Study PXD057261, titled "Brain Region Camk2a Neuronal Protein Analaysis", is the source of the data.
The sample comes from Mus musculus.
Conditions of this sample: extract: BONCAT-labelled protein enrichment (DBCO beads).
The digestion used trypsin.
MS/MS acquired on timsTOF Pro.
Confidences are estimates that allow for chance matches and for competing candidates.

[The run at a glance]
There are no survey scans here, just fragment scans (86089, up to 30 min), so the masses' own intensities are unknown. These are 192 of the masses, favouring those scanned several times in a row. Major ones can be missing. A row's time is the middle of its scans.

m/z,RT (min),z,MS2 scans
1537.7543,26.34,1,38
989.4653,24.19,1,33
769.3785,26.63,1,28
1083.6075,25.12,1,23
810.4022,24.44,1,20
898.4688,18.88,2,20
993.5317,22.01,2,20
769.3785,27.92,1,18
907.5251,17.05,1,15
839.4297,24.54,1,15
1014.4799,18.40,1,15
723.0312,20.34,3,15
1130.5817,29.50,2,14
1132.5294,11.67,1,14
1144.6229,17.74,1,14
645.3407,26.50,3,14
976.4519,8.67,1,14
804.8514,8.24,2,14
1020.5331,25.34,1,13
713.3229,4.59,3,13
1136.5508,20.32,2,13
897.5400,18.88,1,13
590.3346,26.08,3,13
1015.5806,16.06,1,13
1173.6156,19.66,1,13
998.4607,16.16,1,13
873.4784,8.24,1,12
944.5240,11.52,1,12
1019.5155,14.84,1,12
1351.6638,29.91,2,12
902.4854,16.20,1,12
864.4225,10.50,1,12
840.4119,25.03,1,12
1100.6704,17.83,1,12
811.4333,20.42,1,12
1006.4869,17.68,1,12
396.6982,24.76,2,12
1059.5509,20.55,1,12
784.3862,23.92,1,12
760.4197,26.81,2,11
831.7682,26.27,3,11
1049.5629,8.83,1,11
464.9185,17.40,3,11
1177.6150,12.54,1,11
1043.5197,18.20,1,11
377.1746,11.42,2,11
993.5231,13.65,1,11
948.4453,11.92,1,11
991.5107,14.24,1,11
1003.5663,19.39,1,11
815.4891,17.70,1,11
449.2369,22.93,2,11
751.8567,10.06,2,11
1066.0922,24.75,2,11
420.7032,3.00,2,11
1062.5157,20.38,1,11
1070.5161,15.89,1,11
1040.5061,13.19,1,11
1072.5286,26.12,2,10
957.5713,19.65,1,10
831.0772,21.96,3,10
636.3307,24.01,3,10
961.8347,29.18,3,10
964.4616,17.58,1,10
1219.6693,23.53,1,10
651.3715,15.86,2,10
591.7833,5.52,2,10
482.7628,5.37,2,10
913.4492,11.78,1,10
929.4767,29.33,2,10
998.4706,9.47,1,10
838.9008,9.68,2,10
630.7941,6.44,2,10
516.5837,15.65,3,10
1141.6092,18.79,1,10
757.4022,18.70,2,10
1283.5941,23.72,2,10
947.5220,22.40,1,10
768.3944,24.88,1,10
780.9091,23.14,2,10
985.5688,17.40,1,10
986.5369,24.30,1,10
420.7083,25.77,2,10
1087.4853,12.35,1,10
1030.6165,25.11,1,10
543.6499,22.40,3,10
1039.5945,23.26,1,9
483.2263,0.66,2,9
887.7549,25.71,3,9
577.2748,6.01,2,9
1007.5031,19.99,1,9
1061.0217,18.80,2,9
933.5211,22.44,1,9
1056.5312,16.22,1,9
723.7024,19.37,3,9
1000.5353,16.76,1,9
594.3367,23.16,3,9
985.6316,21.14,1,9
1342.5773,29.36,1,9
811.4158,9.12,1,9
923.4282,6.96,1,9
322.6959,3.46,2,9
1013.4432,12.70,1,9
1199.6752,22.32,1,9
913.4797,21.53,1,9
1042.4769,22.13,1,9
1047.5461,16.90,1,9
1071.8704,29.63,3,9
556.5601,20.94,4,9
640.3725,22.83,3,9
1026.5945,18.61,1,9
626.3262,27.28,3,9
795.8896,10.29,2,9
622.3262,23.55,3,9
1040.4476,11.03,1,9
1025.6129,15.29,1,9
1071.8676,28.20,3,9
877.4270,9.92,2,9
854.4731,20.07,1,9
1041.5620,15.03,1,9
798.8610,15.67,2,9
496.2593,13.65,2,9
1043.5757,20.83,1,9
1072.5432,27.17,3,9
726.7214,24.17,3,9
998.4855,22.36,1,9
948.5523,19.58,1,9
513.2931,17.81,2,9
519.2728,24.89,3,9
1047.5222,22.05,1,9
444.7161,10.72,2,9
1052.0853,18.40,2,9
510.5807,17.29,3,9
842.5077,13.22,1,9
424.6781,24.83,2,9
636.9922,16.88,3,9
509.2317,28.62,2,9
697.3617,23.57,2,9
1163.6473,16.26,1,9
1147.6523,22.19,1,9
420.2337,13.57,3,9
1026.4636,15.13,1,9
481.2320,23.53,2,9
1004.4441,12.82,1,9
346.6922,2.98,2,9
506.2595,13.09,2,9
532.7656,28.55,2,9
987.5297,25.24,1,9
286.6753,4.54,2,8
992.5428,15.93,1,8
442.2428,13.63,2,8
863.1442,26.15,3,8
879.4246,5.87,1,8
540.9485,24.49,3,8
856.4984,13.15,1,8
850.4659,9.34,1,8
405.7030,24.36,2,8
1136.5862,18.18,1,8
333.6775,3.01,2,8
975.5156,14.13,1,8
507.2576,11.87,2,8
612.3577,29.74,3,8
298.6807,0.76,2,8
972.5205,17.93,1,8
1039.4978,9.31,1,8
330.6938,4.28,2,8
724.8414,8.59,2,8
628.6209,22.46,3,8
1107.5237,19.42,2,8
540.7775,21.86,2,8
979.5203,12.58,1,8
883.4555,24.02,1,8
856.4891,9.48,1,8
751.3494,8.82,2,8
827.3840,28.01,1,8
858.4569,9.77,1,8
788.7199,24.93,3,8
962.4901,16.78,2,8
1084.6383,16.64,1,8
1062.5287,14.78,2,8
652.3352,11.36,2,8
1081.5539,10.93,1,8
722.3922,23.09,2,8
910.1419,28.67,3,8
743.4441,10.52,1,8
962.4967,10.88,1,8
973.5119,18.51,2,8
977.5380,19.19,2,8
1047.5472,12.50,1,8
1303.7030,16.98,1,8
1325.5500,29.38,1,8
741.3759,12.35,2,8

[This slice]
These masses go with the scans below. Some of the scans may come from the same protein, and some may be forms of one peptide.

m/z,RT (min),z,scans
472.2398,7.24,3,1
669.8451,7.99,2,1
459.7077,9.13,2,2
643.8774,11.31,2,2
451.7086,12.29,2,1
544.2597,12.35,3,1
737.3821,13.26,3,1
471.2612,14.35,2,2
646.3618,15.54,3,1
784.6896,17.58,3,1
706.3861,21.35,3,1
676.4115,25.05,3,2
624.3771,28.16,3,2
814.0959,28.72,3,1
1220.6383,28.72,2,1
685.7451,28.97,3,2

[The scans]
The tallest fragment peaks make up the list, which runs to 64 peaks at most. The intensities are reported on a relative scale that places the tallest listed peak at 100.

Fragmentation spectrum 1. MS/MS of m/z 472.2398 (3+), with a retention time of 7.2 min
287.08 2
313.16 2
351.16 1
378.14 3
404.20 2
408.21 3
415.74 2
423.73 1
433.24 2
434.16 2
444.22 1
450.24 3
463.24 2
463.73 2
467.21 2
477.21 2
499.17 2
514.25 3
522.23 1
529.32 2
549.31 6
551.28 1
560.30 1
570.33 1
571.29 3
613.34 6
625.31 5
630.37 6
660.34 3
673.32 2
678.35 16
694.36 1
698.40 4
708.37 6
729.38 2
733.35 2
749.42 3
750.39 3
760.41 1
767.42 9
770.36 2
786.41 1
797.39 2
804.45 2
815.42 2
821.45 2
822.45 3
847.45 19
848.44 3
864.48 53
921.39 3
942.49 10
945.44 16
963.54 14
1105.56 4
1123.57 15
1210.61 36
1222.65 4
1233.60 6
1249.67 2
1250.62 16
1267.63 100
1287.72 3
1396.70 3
Candidate: FGSC(+57.02)VPHTTRPR
Confidence: 99%
Protein: Disks large homolog 3 (Dlg3, P70175)
Assignments:
287.08 2 n/a
313.16 2 n/a
351.16 1 n/a
378.14 3 n/a
404.20 2 n/a
408.21 3 n/a
415.74 2 n/a
423.73 1 y7-H2O++
433.24 2 n/a
434.16 2 n/a
444.22 1 n/a
450.24 3 n/a
463.24 2 n/a
463.73 2 n/a
467.21 2 n/a
477.21 2 n/a
499.17 2 n/a
514.25 3 n/a
522.23 1 n/a
529.32 2 y4
549.31 6 n/a
551.28 1 n/a
560.30 1 n/a
570.33 1 n/a
571.29 3 n/a
613.34 6 y5-NH3
625.31 5 y11-H2O++
630.37 6 y5
660.34 3 n/a
673.32 2 n/a
678.35 16 n/a
694.36 1 n/a
698.40 4 n/a
708.37 6 n/a
729.38 2 n/a
733.35 2 n/a
749.42 3 y6-H2O
750.39 3 y6-NH3
760.41 1 n/a
767.42 9 y6
770.36 2 n/a
786.41 1 n/a
797.39 2 n/a
804.45 2 n/a
815.42 2 n/a
821.45 2 n/a
822.45 3 n/a
847.45 19 y7-NH3
848.44 3 n/a
864.48 53 y7
921.39 3 n/a
942.49 10 n/a
945.44 16 n/a
963.54 14 y8
1105.56 4 y9-H2O
1123.57 15 y9
1210.61 36 y10
1222.65 4 n/a
1233.60 6 n/a
1249.67 2 n/a
1250.62 16 y11-NH3
1267.63 100 y11
1287.72 3 n/a
1396.70 3 n/a

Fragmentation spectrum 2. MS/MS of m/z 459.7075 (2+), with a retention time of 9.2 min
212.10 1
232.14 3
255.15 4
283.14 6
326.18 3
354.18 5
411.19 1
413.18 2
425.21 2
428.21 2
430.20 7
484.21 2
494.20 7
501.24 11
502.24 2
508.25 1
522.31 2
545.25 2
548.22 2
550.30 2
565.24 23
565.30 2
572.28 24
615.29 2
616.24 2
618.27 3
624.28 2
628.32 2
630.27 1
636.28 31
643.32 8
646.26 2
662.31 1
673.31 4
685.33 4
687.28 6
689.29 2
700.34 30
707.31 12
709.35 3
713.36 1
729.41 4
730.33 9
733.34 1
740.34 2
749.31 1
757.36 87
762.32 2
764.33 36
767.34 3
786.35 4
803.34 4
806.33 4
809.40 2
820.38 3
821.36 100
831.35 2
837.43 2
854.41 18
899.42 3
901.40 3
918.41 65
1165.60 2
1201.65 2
Candidate: PGGAAAM(+15.99)DGR
Confidence: 99%
Protein: Disks large homolog 3 (Dlg3, P70175)
Assignments:
212.10 1 b3
232.14 3 y2
255.15 4 a4
283.14 6 b4
326.18 3 a5
354.18 5 b5
411.19 1 n/a
413.18 2 n/a
425.21 2 b6
428.21 2 n/a
430.20 7 y4-CH4SO
484.21 2 n/a
494.20 7 y4
501.24 11 y5-CH4SO
502.24 2 n/a
508.25 1 b7-CH4SO
522.31 2 n/a
545.25 2 n/a
548.22 2 y5-NH3
550.30 2 n/a
565.24 23 y5
565.30 2 n/a
572.28 24 y6-CH4SO
615.29 2 n/a
616.24 2 n/a
618.27 3 y6-H2O
624.28 2 n/a
628.32 2 n/a
630.27 1 n/a
636.28 31 y6
643.32 8 y7-CH4SO
646.26 2 n/a
662.31 1 n/a
673.31 4 n/a
685.33 4 n/a
687.28 6 b8
689.29 2 n/a
700.34 30 y8-CH4SO
707.31 12 y7
709.35 3 n/a
713.36 1 n/a
729.41 4 n/a
730.33 9 n/a
733.34 1 n/a
740.34 2 n/a
749.31 1 n/a
757.36 87 y9-CH4SO
762.32 2 n/a
764.33 36 y8
767.34 3 n/a
786.35 4 n/a
803.34 4 y9-H2O
806.33 4 n/a
809.40 2 n/a
820.38 3 n/a
821.36 100 y9
831.35 2 n/a
837.43 2 n/a
854.41 18 n/a
899.42 3 n/a
901.40 3 n/a
918.41 65 p
1165.60 2 n/a
1201.65 2 n/a

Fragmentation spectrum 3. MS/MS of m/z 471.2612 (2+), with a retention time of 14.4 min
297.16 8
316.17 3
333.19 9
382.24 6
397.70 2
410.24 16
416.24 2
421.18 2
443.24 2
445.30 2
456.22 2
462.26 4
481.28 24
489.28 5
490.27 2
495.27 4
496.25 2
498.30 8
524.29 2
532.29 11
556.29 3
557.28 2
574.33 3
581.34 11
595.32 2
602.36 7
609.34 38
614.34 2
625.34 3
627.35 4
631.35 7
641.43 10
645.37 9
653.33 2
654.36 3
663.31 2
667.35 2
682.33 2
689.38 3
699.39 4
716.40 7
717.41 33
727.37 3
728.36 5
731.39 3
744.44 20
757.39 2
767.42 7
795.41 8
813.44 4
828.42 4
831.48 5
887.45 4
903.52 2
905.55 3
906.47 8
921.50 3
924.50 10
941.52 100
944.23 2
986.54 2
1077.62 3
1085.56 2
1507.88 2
Candidate: unidentified

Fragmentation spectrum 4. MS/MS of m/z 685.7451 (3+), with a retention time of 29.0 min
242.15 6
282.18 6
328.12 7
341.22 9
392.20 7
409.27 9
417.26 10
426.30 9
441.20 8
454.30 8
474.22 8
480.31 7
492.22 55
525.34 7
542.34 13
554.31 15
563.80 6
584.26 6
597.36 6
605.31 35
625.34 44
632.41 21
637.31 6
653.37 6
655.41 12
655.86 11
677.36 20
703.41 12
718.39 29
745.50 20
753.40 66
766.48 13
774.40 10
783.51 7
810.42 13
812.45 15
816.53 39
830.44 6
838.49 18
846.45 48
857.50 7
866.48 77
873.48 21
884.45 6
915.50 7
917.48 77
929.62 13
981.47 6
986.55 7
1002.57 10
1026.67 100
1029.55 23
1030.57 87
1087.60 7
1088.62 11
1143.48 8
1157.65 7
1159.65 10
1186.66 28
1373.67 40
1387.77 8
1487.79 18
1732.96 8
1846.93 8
Candidate: (+27.99)-RLQQAQLYPIAIFIKPK
Confidence: 70%
Protein: Disks large homolog 3 (Dlg3, P70175), if the peptide is right
Assignments:
242.15 6 n/a
282.18 6 internal PIA
328.12 7 n/a
341.22 9 n/a
392.20 7 n/a
409.27 9 n/a
417.26 10 n/a
426.30 9 n/a
441.20 8 n/a
454.30 8 n/a
474.22 8 n/a
480.31 7 n/a
492.22 55 n/a
525.34 7 n/a
542.34 13 internal PIAIF
554.31 15 b4
563.80 6 b9++
584.26 6 n/a
597.36 6 n/a
605.31 35 n/a
625.34 44 b5
632.41 21 y5
637.31 6 n/a
653.37 6 n/a
655.41 12 internal PIAIFI
655.86 11 b11++
677.36 20 n/a
703.41 12 b12-H2O++
718.39 29 n/a
745.50 20 y6
753.40 66 b6
766.48 13 n/a
774.40 10 n/a
783.51 7 n/a
810.42 13 n/a
812.45 15 n/a
816.53 39 y7
830.44 6 n/a
838.49 18 a7
846.45 48 n/a
857.50 7 n/a
866.48 77 b7
873.48 21 n/a
884.45 6 n/a
915.50 7 n/a
917.48 77 n/a
929.62 13 y8
981.47 6 n/a
986.55 7 n/a
1002.57 10 n/a
1026.67 100 y9
1029.55 23 b8
1030.57 87 n/a
1087.60 7 n/a
1088.62 11 n/a
1143.48 8 n/a
1157.65 7 n/a
1159.65 10 n/a
1186.66 28 n/a
1373.67 40 n/a
1387.77 8 n/a
1487.79 18 n/a
1732.96 8 n/a
1846.93 8 n/a

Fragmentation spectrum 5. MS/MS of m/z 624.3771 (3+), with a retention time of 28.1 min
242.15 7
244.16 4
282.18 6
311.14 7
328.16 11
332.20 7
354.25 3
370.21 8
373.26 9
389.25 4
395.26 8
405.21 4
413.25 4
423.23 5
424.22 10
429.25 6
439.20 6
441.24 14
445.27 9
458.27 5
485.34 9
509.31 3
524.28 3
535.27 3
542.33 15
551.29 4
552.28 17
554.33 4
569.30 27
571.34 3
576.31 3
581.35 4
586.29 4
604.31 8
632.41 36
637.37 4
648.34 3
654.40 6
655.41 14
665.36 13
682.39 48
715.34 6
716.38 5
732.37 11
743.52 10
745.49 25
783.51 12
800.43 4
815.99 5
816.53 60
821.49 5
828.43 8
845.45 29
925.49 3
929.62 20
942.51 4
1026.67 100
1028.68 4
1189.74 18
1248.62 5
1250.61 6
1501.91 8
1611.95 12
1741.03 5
Candidate: LQQAQLYPIAIFIKPK
Confidence: 99%
Protein: Disks large homolog 3 (Dlg3, P70175)
Assignments:
242.15 7 b2
244.16 4 y2
282.18 6 internal PIA
311.14 7 n/a
328.16 11 internal QQA
332.20 7 internal AIF
354.25 3 y3-H2O
370.21 8 b3
373.26 9 y6++
389.25 4 internal FIK
395.26 8 n/a
405.21 4 internal QLY
413.25 4 n/a
423.23 5 b4-H2O
424.22 10 b4-NH3
429.25 6 n/a
439.20 6 n/a
441.24 14 b4
445.27 9 n/a
458.27 5 n/a
485.34 9 y4
509.31 3 n/a
524.28 3 n/a
535.27 3 n/a
542.33 15 internal PIAIF
551.29 4 b5-H2O
552.28 17 b5-NH3
554.33 4 n/a
569.30 27 b5
571.34 3 n/a
576.31 3 n/a
581.35 4 n/a
586.29 4 n/a
604.31 8 n/a
632.41 36 y5
637.37 4 n/a
648.34 3 n/a
654.40 6 a6
655.41 14 internal PIAIFI
665.36 13 b6-NH3
682.39 48 b6
715.34 6 n/a
716.38 5 n/a
732.37 11 n/a
743.52 10 n/a
745.49 25 y6
783.51 12 n/a
800.43 4 n/a
815.99 5 n/a
816.53 60 y7
821.49 5 n/a
828.43 8 b7-NH3
845.45 29 b7
925.49 3 b8-NH3
929.62 20 y8
942.51 4 b8
1026.67 100 y9
1028.68 4 n/a
1189.74 18 y10
1248.62 5 n/a
1250.61 6 n/a
1501.91 8 y13
1611.95 12 n/a
1741.03 5 y15-NH3

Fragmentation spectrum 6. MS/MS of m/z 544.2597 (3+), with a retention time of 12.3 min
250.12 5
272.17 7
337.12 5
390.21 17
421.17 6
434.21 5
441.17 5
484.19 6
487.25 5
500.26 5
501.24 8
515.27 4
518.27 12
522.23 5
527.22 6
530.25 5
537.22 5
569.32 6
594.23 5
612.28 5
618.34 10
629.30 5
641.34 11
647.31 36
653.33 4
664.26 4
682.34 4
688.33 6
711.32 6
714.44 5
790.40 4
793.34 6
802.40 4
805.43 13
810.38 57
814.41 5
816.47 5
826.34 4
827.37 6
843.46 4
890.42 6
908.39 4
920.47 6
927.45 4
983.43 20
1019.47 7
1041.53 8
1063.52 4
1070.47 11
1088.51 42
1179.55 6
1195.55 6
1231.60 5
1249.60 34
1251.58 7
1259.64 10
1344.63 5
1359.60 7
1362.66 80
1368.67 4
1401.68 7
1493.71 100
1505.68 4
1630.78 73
Candidate: HMLAEEDFTREPR
Confidence: 95%
Protein: Disks large homolog 3 (Dlg3, P70175)
Assignments:
250.12 5 n/a
272.17 7 y2
337.12 5 n/a
390.21 17 n/a
421.17 6 n/a
434.21 5 n/a
441.17 5 n/a
484.19 6 n/a
487.25 5 n/a
500.26 5 n/a
501.24 8 n/a
515.27 4 n/a
518.27 12 n/a
522.23 5 n/a
527.22 6 n/a
530.25 5 n/a
537.22 5 n/a
569.32 6 n/a
594.23 5 n/a
612.28 5 n/a
618.34 10 n/a
629.30 5 n/a
641.34 11 y5-NH3
647.31 36 n/a
653.33 4 n/a
664.26 4 n/a
682.34 4 n/a
688.33 6 n/a
711.32 6 b6
714.44 5 n/a
790.40 4 n/a
793.34 6 n/a
802.40 4 n/a
805.43 13 y6
810.38 57 n/a
814.41 5 n/a
816.47 5 n/a
826.34 4 b7
827.37 6 n/a
843.46 4 n/a
890.42 6 n/a
908.39 4 n/a
920.47 6 y7
927.45 4 n/a
983.43 20 n/a
1019.47 7 n/a
1041.53 8 n/a
1063.52 4 n/a
1070.47 11 n/a
1088.51 42 n/a
1179.55 6 n/a
1195.55 6 n/a
1231.60 5 n/a
1249.60 34 y10
1251.58 7 n/a
1259.64 10 n/a
1344.63 5 y11-H2O
1359.60 7 b11
1362.66 80 y11
1368.67 4 n/a
1401.68 7 n/a
1493.71 100 y12
1505.68 4 n/a
1630.78 73 n/a

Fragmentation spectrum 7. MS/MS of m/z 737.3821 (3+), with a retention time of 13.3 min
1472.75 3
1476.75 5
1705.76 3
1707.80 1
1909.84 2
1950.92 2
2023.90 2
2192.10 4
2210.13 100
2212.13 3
Candidate: RAGQSVTIVAQYRPEEYSR
Confidence: 60%
Protein: Disks large homolog 3 (Dlg3, P70175), if the peptide is right
Assignments:
1472.75 3 n/a
1476.75 5 n/a
1705.76 3 n/a
1707.80 1 n/a
1909.84 2 n/a
1950.92 2 n/a
2023.90 2 n/a
2192.10 4 n/a
2210.13 100 p
2212.13 3 n/a

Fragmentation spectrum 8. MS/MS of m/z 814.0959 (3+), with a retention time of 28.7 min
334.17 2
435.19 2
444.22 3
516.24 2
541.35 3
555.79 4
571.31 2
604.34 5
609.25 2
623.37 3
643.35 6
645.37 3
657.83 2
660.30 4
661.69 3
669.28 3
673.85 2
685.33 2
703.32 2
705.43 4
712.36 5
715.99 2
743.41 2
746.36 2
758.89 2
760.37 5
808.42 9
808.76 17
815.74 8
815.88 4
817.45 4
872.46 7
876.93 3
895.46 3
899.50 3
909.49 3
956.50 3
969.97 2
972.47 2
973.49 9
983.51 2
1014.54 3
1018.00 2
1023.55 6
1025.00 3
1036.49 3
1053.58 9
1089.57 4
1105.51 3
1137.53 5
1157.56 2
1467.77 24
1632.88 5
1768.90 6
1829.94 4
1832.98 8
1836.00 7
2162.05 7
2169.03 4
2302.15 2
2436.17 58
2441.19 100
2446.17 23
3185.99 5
Candidate: AM(+15.99)NLDVVLTPM(+15.99)LGPALDLNTPGR
Confidence: 90%
Protein: Fatty-acid amide hydrolase 1 (Faah, O08914)
Assignments:
334.17 2 n/a
435.19 2 n/a
444.22 3 n/a
516.24 2 n/a
541.35 3 n/a
555.79 4 y11++
571.31 2 n/a
604.34 5 n/a
609.25 2 n/a
623.37 3 n/a
643.35 6 n/a
645.37 3 n/a
657.83 2 n/a
660.30 4 b6
661.69 3 n/a
669.28 3 n/a
673.85 2 n/a
685.33 2 n/a
703.32 2 n/a
705.43 4 n/a
712.36 5 n/a
715.99 2 n/a
743.41 2 n/a
746.36 2 n/a
758.89 2 n/a
760.37 5 n/a
808.42 9 p-NH3+++
808.76 17 p-NH3+++ 13C
815.74 8 n/a
815.88 4 n/a
817.45 4 n/a
872.46 7 b8
876.93 3 n/a
895.46 3 n/a
899.50 3 n/a
909.49 3 b9-CH4SO
956.50 3 y9
969.97 2 n/a
972.47 2 n/a
973.49 9 b9
983.51 2 n/a
1014.54 3 n/a
1018.00 2 n/a
1023.55 6 n/a
1025.00 3 n/a
1036.49 3 n/a
1053.58 9 y10
1089.57 4 n/a
1105.51 3 n/a
1137.53 5 n/a
1157.56 2 n/a
1467.77 24 y14
1632.88 5 n/a
1768.90 6 n/a
1829.94 4 n/a
1832.98 8 n/a
1836.00 7 n/a
2162.05 7 n/a
2169.03 4 n/a
2302.15 2 n/a
2436.17 58 n/a
2441.19 100 n/a
2446.17 23 n/a
3185.99 5 n/a

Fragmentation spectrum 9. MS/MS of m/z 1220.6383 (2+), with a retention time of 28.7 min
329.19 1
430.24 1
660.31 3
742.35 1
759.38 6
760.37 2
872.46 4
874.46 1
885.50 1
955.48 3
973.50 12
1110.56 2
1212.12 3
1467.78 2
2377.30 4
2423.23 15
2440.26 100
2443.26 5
Same neutral mass as scan 8, in a different charge state and at about the same time. Shared peaks include that scan's b6, b8, b9 and y14.
Candidate: AM(+15.99)NLDVVLTPM(+15.99)LGPALDLNTPGR
Confidence: 90%
Protein: Fatty-acid amide hydrolase 1 (Faah, O08914)
Assignments:
329.19 1 y3
430.24 1 y4
660.31 3 b6
742.35 1 b7-NH3
759.38 6 b7
760.37 2 n/a
872.46 4 b8
874.46 1 n/a
885.50 1 y8
955.48 3 b9-H2O
973.50 12 b9
1110.56 2 n/a
1212.12 3 p-NH3++
1467.78 2 y14
2377.30 4 n/a
2423.23 15 n/a
2440.26 100 n/a
2443.26 5 n/a

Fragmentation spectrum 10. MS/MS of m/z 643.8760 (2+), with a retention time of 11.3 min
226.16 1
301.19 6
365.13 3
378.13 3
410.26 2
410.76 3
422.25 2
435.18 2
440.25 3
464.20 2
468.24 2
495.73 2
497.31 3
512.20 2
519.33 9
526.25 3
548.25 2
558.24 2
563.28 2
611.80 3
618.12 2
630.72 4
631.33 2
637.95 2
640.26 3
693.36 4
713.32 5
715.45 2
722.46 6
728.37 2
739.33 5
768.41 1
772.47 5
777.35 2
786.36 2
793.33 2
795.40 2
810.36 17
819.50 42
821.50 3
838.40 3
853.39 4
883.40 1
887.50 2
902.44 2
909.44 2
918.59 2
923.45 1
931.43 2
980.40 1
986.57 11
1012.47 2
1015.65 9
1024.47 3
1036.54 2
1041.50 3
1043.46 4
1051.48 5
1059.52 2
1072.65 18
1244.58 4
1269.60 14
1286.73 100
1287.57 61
Candidate: DVGPVPPKPVPGK
Confidence: 99%
Protein: Disks large homolog 3 (Dlg3, P70175)
Assignments:
226.16 1 n/a
301.19 6 y3
365.13 3 n/a
378.13 3 n/a
410.26 2 y8++
410.76 3 n/a
422.25 2 n/a
435.18 2 n/a
440.25 3 a5
464.20 2 n/a
468.24 2 b5
495.73 2 n/a
497.31 3 y5
512.20 2 n/a
519.33 9 internal PVPPK
526.25 3 n/a
548.25 2 n/a
558.24 2 n/a
563.28 2 n/a
611.80 3 n/a
618.12 2 n/a
630.72 4 n/a
631.33 2 n/a
637.95 2 n/a
640.26 3 n/a
693.36 4 n/a
713.32 5 n/a
715.45 2 n/a
722.46 6 y7
728.37 2 n/a
739.33 5 n/a
768.41 1 n/a
772.47 5 n/a
777.35 2 n/a
786.36 2 n/a
793.33 2 n/a
795.40 2 n/a
810.36 17 n/a
819.50 42 y8
821.50 3 n/a
838.40 3 n/a
853.39 4 n/a
883.40 1 n/a
887.50 2 b9
902.44 2 n/a
909.44 2 n/a
918.59 2 y9
923.45 1 n/a
931.43 2 n/a
980.40 1 n/a
986.57 11 b10
1012.47 2 n/a
1015.65 9 n/a
1024.47 3 n/a
1036.54 2 n/a
1041.50 3 n/a
1043.46 4 n/a
1051.48 5 n/a
1059.52 2 n/a
1072.65 18 y11
1244.58 4 n/a
1269.60 14 n/a
1286.73 100 n/a
1287.57 61 n/a

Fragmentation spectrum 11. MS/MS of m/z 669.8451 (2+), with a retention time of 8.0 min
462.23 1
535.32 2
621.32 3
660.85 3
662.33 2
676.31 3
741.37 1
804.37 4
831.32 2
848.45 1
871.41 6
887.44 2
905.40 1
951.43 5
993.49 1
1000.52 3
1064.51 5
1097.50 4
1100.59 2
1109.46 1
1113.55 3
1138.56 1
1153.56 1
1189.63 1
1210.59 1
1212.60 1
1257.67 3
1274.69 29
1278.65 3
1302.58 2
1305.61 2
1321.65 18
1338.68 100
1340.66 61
Candidate: KGNTM(+15.99)QQFLQK
Confidence: 90%
Protein: Protein FAM50A (Fam50a, Q9WV03)
Assignments:
462.23 1 n/a
535.32 2 y4
621.32 3 n/a
660.85 3 p-H2O++
662.33 2 n/a
676.31 3 b6
741.37 1 n/a
804.37 4 b7
831.32 2 n/a
848.45 1 n/a
871.41 6 n/a
887.44 2 b8-CH4SO
905.40 1 n/a
951.43 5 b8
993.49 1 n/a
1000.52 3 b9-CH4SO
1064.51 5 b9
1097.50 4 n/a
1100.59 2 n/a
1109.46 1 n/a
1113.55 3 n/a
1138.56 1 n/a
1153.56 1 y9
1189.63 1 n/a
1210.59 1 y10
1212.60 1 n/a
1257.67 3 n/a
1274.69 29 n/a
1278.65 3 n/a
1302.58 2 n/a
1305.61 2 n/a
1321.65 18 n/a
1338.68 100 p
1340.66 61 n/a

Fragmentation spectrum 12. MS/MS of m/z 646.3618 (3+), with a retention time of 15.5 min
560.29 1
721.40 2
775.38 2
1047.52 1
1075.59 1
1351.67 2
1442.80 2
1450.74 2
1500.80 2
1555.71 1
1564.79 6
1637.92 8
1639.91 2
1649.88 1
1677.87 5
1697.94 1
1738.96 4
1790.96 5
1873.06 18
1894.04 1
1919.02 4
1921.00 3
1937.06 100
Candidate: RRQPPPETIM(+15.99)EVNLLK
Confidence: 90%
Protein: Disks large homolog 3 (Dlg3, P70175)
Assignments:
560.29 1 n/a
721.40 2 n/a
775.38 2 n/a
1047.52 1 n/a
1075.59 1 b9
1351.67 2 b11
1442.80 2 n/a
1450.74 2 b12
1500.80 2 n/a
1555.71 1 n/a
1564.79 6 b13
1637.92 8 n/a
1639.91 2 n/a
1649.88 1 n/a
1677.87 5 b14
1697.94 1 n/a
1738.96 4 n/a
1790.96 5 b15
1873.06 18 n/a
1894.04 1 n/a
1919.02 4 n/a
1921.00 3 n/a
1937.06 100 p

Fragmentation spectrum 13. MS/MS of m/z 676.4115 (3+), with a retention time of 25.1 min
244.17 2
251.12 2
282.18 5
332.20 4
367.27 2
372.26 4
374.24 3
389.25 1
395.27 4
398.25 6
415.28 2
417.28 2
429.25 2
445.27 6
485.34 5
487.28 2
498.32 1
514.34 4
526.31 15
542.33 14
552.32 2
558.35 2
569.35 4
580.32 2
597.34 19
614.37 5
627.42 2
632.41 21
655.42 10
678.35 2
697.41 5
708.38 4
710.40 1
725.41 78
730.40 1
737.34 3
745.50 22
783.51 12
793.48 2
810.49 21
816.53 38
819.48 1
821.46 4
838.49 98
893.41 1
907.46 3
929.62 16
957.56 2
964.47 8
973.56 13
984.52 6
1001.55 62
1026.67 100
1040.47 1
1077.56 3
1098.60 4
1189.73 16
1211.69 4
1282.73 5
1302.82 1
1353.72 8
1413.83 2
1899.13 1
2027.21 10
Relative to scan 5, this peptide measures about 156.10 Da heavier. The peaks in common include scan 5's y2, y4, y5, y6, y7, y8, y9 and y10. Moved by the same mass: scan 5's b2 to 398.25 (b3 here), b3 to 526.31 (b4 here), b4 to 597.34 (b5 here), b5 to 725.41 (b6 here), b6 to 838.49 (b7 here).
Candidate: RLQQAQLYPIAIFIKPK
Confidence: 99%
Protein: Disks large homolog 3 (Dlg3, P70175)
Assignments:
244.17 2 y2
251.12 2 n/a
282.18 5 internal PIA
332.20 4 internal AIF
367.27 2 n/a
372.26 4 y3
374.24 3 n/a
389.25 1 n/a
395.27 4 internal PIAI
398.25 6 b3
415.28 2 n/a
417.28 2 n/a
429.25 2 n/a
445.27 6 n/a
485.34 5 y4
487.28 2 n/a
498.32 1 a4
514.34 4 n/a
526.31 15 b4
542.33 14 internal PIAIF
552.32 2 n/a
558.35 2 n/a
569.35 4 a5
580.32 2 b5-NH3
597.34 19 b5
614.37 5 n/a
627.42 2 n/a
632.41 21 y5
655.42 10 internal PIAIFI
678.35 2 n/a
697.41 5 a6
708.38 4 b6-NH3
710.40 1 n/a
725.41 78 b6
730.40 1 n/a
737.34 3 n/a
745.50 22 y6
783.51 12 n/a
793.48 2 n/a
810.49 21 a7
816.53 38 y7
819.48 1 b14-H2O++
821.46 4 b7-NH3
838.49 98 b7
893.41 1 n/a
907.46 3 n/a
929.62 16 y8
957.56 2 n/a
964.47 8 n/a
973.56 13 a8
984.52 6 b8-NH3
1001.55 62 b8
1026.67 100 y9
1040.47 1 n/a
1077.56 3 n/a
1098.60 4 b9
1189.73 16 y10
1211.69 4 b10
1282.73 5 b11
1302.82 1 y11
1353.72 8 n/a
1413.83 2 n/a
1899.13 1 n/a
2027.21 10 p

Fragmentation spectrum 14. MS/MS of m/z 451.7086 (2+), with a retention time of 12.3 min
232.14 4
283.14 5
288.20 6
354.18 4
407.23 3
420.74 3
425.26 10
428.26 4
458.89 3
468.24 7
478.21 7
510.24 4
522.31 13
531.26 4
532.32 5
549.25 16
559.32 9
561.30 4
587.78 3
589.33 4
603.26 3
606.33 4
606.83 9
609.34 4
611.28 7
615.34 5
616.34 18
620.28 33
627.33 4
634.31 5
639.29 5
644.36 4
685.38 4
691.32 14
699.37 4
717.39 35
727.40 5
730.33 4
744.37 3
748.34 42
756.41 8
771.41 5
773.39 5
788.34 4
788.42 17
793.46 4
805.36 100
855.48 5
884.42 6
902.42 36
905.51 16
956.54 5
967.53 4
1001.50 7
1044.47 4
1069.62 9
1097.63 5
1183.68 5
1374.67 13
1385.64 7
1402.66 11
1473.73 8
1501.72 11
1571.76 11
Compared with scan 2, the neutral mass is about 16.00 Da lighter. The peaks in common include that scan's b4 and y2. Moved by the same mass: scan 2's y4 to 478.21, y5 to 549.25, y6 to 620.28, y7 to 691.32, y8 to 748.34.
Candidate: PGGAAAMDGR
Confidence: 99%
Protein: Disks large homolog 3 (Dlg3, P70175)
Assignments:
232.14 4 y2
283.14 5 b4
288.20 6 n/a
354.18 4 n/a
407.23 3 n/a
420.74 3 n/a
425.26 10 n/a
428.26 4 n/a
458.89 3 n/a
468.24 7 n/a
478.21 7 y4
510.24 4 n/a
522.31 13 n/a
531.26 4 n/a
532.32 5 n/a
549.25 16 y5
559.32 9 n/a
561.30 4 n/a
587.78 3 n/a
589.33 4 n/a
603.26 3 y6-NH3
606.33 4 n/a
606.83 9 n/a
609.34 4 n/a
611.28 7 n/a
615.34 5 n/a
616.34 18 n/a
620.28 33 y6
627.33 4 n/a
634.31 5 n/a
639.29 5 n/a
644.36 4 n/a
685.38 4 n/a
691.32 14 y7
699.37 4 n/a
717.39 35 n/a
727.40 5 n/a
730.33 4 y8-H2O
744.37 3 n/a
748.34 42 y8
756.41 8 n/a
771.41 5 n/a
773.39 5 n/a
788.34 4 y9-NH3
788.42 17 n/a
793.46 4 n/a
805.36 100 y9
855.48 5 n/a
884.42 6 n/a
902.42 36 p
905.51 16 n/a
956.54 5 n/a
967.53 4 n/a
1001.50 7 n/a
1044.47 4 n/a
1069.62 9 n/a
1097.63 5 n/a
1183.68 5 n/a
1374.67 13 n/a
1385.64 7 n/a
1402.66 11 n/a
1473.73 8 n/a
1501.72 11 n/a
1571.76 11 n/a

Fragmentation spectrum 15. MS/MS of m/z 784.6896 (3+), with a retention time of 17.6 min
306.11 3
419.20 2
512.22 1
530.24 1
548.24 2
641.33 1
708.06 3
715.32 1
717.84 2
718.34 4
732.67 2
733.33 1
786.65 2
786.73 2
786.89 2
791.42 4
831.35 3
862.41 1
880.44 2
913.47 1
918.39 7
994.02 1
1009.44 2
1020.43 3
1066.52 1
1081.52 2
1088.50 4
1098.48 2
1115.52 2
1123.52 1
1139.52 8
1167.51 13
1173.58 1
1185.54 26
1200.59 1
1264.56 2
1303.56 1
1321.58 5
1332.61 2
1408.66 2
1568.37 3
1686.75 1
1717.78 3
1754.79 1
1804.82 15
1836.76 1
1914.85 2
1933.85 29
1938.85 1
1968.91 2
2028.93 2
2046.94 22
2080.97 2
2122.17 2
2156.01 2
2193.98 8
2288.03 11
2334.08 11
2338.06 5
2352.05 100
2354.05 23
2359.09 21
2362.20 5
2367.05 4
Candidate: TGM(+15.99)IESNRDFPGLSDDYYGAK
Confidence: 99%
Protein: Disks large homolog 3 (Dlg3, P70175)
Assignments:
306.11 3 b3
419.20 2 b4
512.22 1 n/a
530.24 1 n/a
548.24 2 b5
641.33 1 n/a
708.06 3 n/a
715.32 1 y13-H2O++
717.84 2 b13++
718.34 4 n/a
732.67 2 n/a
733.33 1 n/a
786.65 2 n/a
786.73 2 n/a
786.89 2 n/a
791.42 4 n/a
831.35 3 y7
862.41 1 n/a
880.44 2 n/a
913.47 1 n/a
918.39 7 y8
994.02 1 n/a
1009.44 2 n/a
1020.43 3 b9
1066.52 1 n/a
1081.52 2 n/a
1088.50 4 y10
1098.48 2 n/a
1115.52 2 n/a
1123.52 1 n/a
1139.52 8 a10
1167.51 13 b10
1173.58 1 n/a
1185.54 26 y11
1200.59 1 n/a
1264.56 2 b11
1303.56 1 b12-H2O
1321.58 5 b12
1332.61 2 y12
1408.66 2 n/a
1568.37 3 n/a
1686.75 1 n/a
1717.78 3 y15
1754.79 1 n/a
1804.82 15 y16
1836.76 1 n/a
1914.85 2 n/a
1933.85 29 y17
1938.85 1 n/a
1968.91 2 n/a
2028.93 2 y18-H2O
2046.94 22 y18
2080.97 2 n/a
2122.17 2 n/a
2156.01 2 n/a
2193.98 8 y19
2288.03 11 n/a
2334.08 11 n/a
2338.06 5 n/a
2352.05 100 p
2354.05 23 n/a
2359.09 21 n/a
2362.20 5 n/a
2367.05 4 n/a

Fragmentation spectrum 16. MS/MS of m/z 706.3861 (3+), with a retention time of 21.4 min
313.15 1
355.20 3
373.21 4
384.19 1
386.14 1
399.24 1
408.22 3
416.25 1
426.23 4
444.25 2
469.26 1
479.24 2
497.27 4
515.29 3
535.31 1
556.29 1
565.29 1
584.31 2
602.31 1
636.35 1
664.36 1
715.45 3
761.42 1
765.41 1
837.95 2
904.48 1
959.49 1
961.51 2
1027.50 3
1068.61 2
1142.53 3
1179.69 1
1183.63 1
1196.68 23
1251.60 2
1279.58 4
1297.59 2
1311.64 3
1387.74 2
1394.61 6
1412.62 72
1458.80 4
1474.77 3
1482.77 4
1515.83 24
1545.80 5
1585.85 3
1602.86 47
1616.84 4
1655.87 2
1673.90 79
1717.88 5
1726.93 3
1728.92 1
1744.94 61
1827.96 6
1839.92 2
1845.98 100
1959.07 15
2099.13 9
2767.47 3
Candidate: GTITAASGFDPLRDAEVLRK
Confidence: 90%
Protein: Annexin A11 (Anxa11, P97384)
Assignments:
313.15 1 n/a
355.20 3 b4-H2O
373.21 4 b4
384.19 1 n/a
386.14 1 n/a
399.24 1 n/a
408.22 3 n/a
416.25 1 a5
426.23 4 b5-H2O
444.25 2 b5
469.26 1 n/a
479.24 2 n/a
497.27 4 b6-H2O
515.29 3 n/a
535.31 1 n/a
556.29 1 n/a
565.29 1 n/a
584.31 2 b7-H2O
602.31 1 b7
636.35 1 n/a
664.36 1 n/a
715.45 3 y6
761.42 1 n/a
765.41 1 n/a
837.95 2 n/a
904.48 1 n/a
959.49 1 n/a
961.51 2 n/a
1027.50 3 n/a
1068.61 2 n/a
1142.53 3 n/a
1179.69 1 y10-NH3
1183.63 1 n/a
1196.68 23 n/a
1251.60 2 n/a
1279.58 4 n/a
1297.59 2 n/a
1311.64 3 n/a
1387.74 2 n/a
1394.61 6 n/a
1412.62 72 n/a
1458.80 4 y12
1474.77 3 n/a
1482.77 4 n/a
1515.83 24 y13
1545.80 5 n/a
1585.85 3 y14-NH3
1602.86 47 y14
1616.84 4 n/a
1655.87 2 y15-H2O
1673.90 79 y15
1717.88 5 n/a
1726.93 3 y16-H2O
1728.92 1 n/a
1744.94 61 y16
1827.96 6 y17-H2O
1839.92 2 n/a
1845.98 100 y17
1959.07 15 y18
2099.13 9 n/a
2767.47 3 n/a

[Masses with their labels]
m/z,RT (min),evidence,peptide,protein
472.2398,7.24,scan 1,FGSC(+57.02)VPHTTRPR,Dlg3
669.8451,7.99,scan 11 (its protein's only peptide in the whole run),KGNTM(+15.99)QQFLQK,Fam50a (rests on one peptide)
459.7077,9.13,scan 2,PGGAAAM(+15.99)DGR,Dlg3
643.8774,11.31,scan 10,DVGPVPPKPVPGK,Dlg3
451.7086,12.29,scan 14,PGGAAAMDGR,Dlg3
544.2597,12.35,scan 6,HMLAEEDFTREPR,Dlg3
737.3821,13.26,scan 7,RAGQSVTIVAQYRPEEYSR (uncertain),"Dlg3, if the peptide is right"
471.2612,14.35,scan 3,unlabelled,-
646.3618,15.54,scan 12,RRQPPPETIM(+15.99)EVNLLK,Dlg3
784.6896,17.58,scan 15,TGM(+15.99)IESNRDFPGLSDDYYGAK,Dlg3
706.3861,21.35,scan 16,GTITAASGFDPLRDAEVLRK,Anxa11
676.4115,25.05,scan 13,RLQQAQLYPIAIFIKPK,Dlg3
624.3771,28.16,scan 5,LQQAQLYPIAIFIKPK,Dlg3
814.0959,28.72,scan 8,AM(+15.99)NLDVVLTPM(+15.99)LGPALDLNTPGR,Faah
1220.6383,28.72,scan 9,AM(+15.99)NLDVVLTPM(+15.99)LGPALDLNTPGR,Faah
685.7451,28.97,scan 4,(+27.99)-RLQQAQLYPIAIFIKPK (uncertain),"Dlg3, if the peptide is right"

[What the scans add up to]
- Scans 1, 2, 5, 6, 10, 12, 13, 14 and 15: 8 peptides of Disks large homolog 3 (Dlg3, P70175). These scans cover residues 81-93, 185-194, 234-249, 391-403, 602-622, 684-695 and 762-778 of its 849 residues. Scans 4 and 7 may belong here too.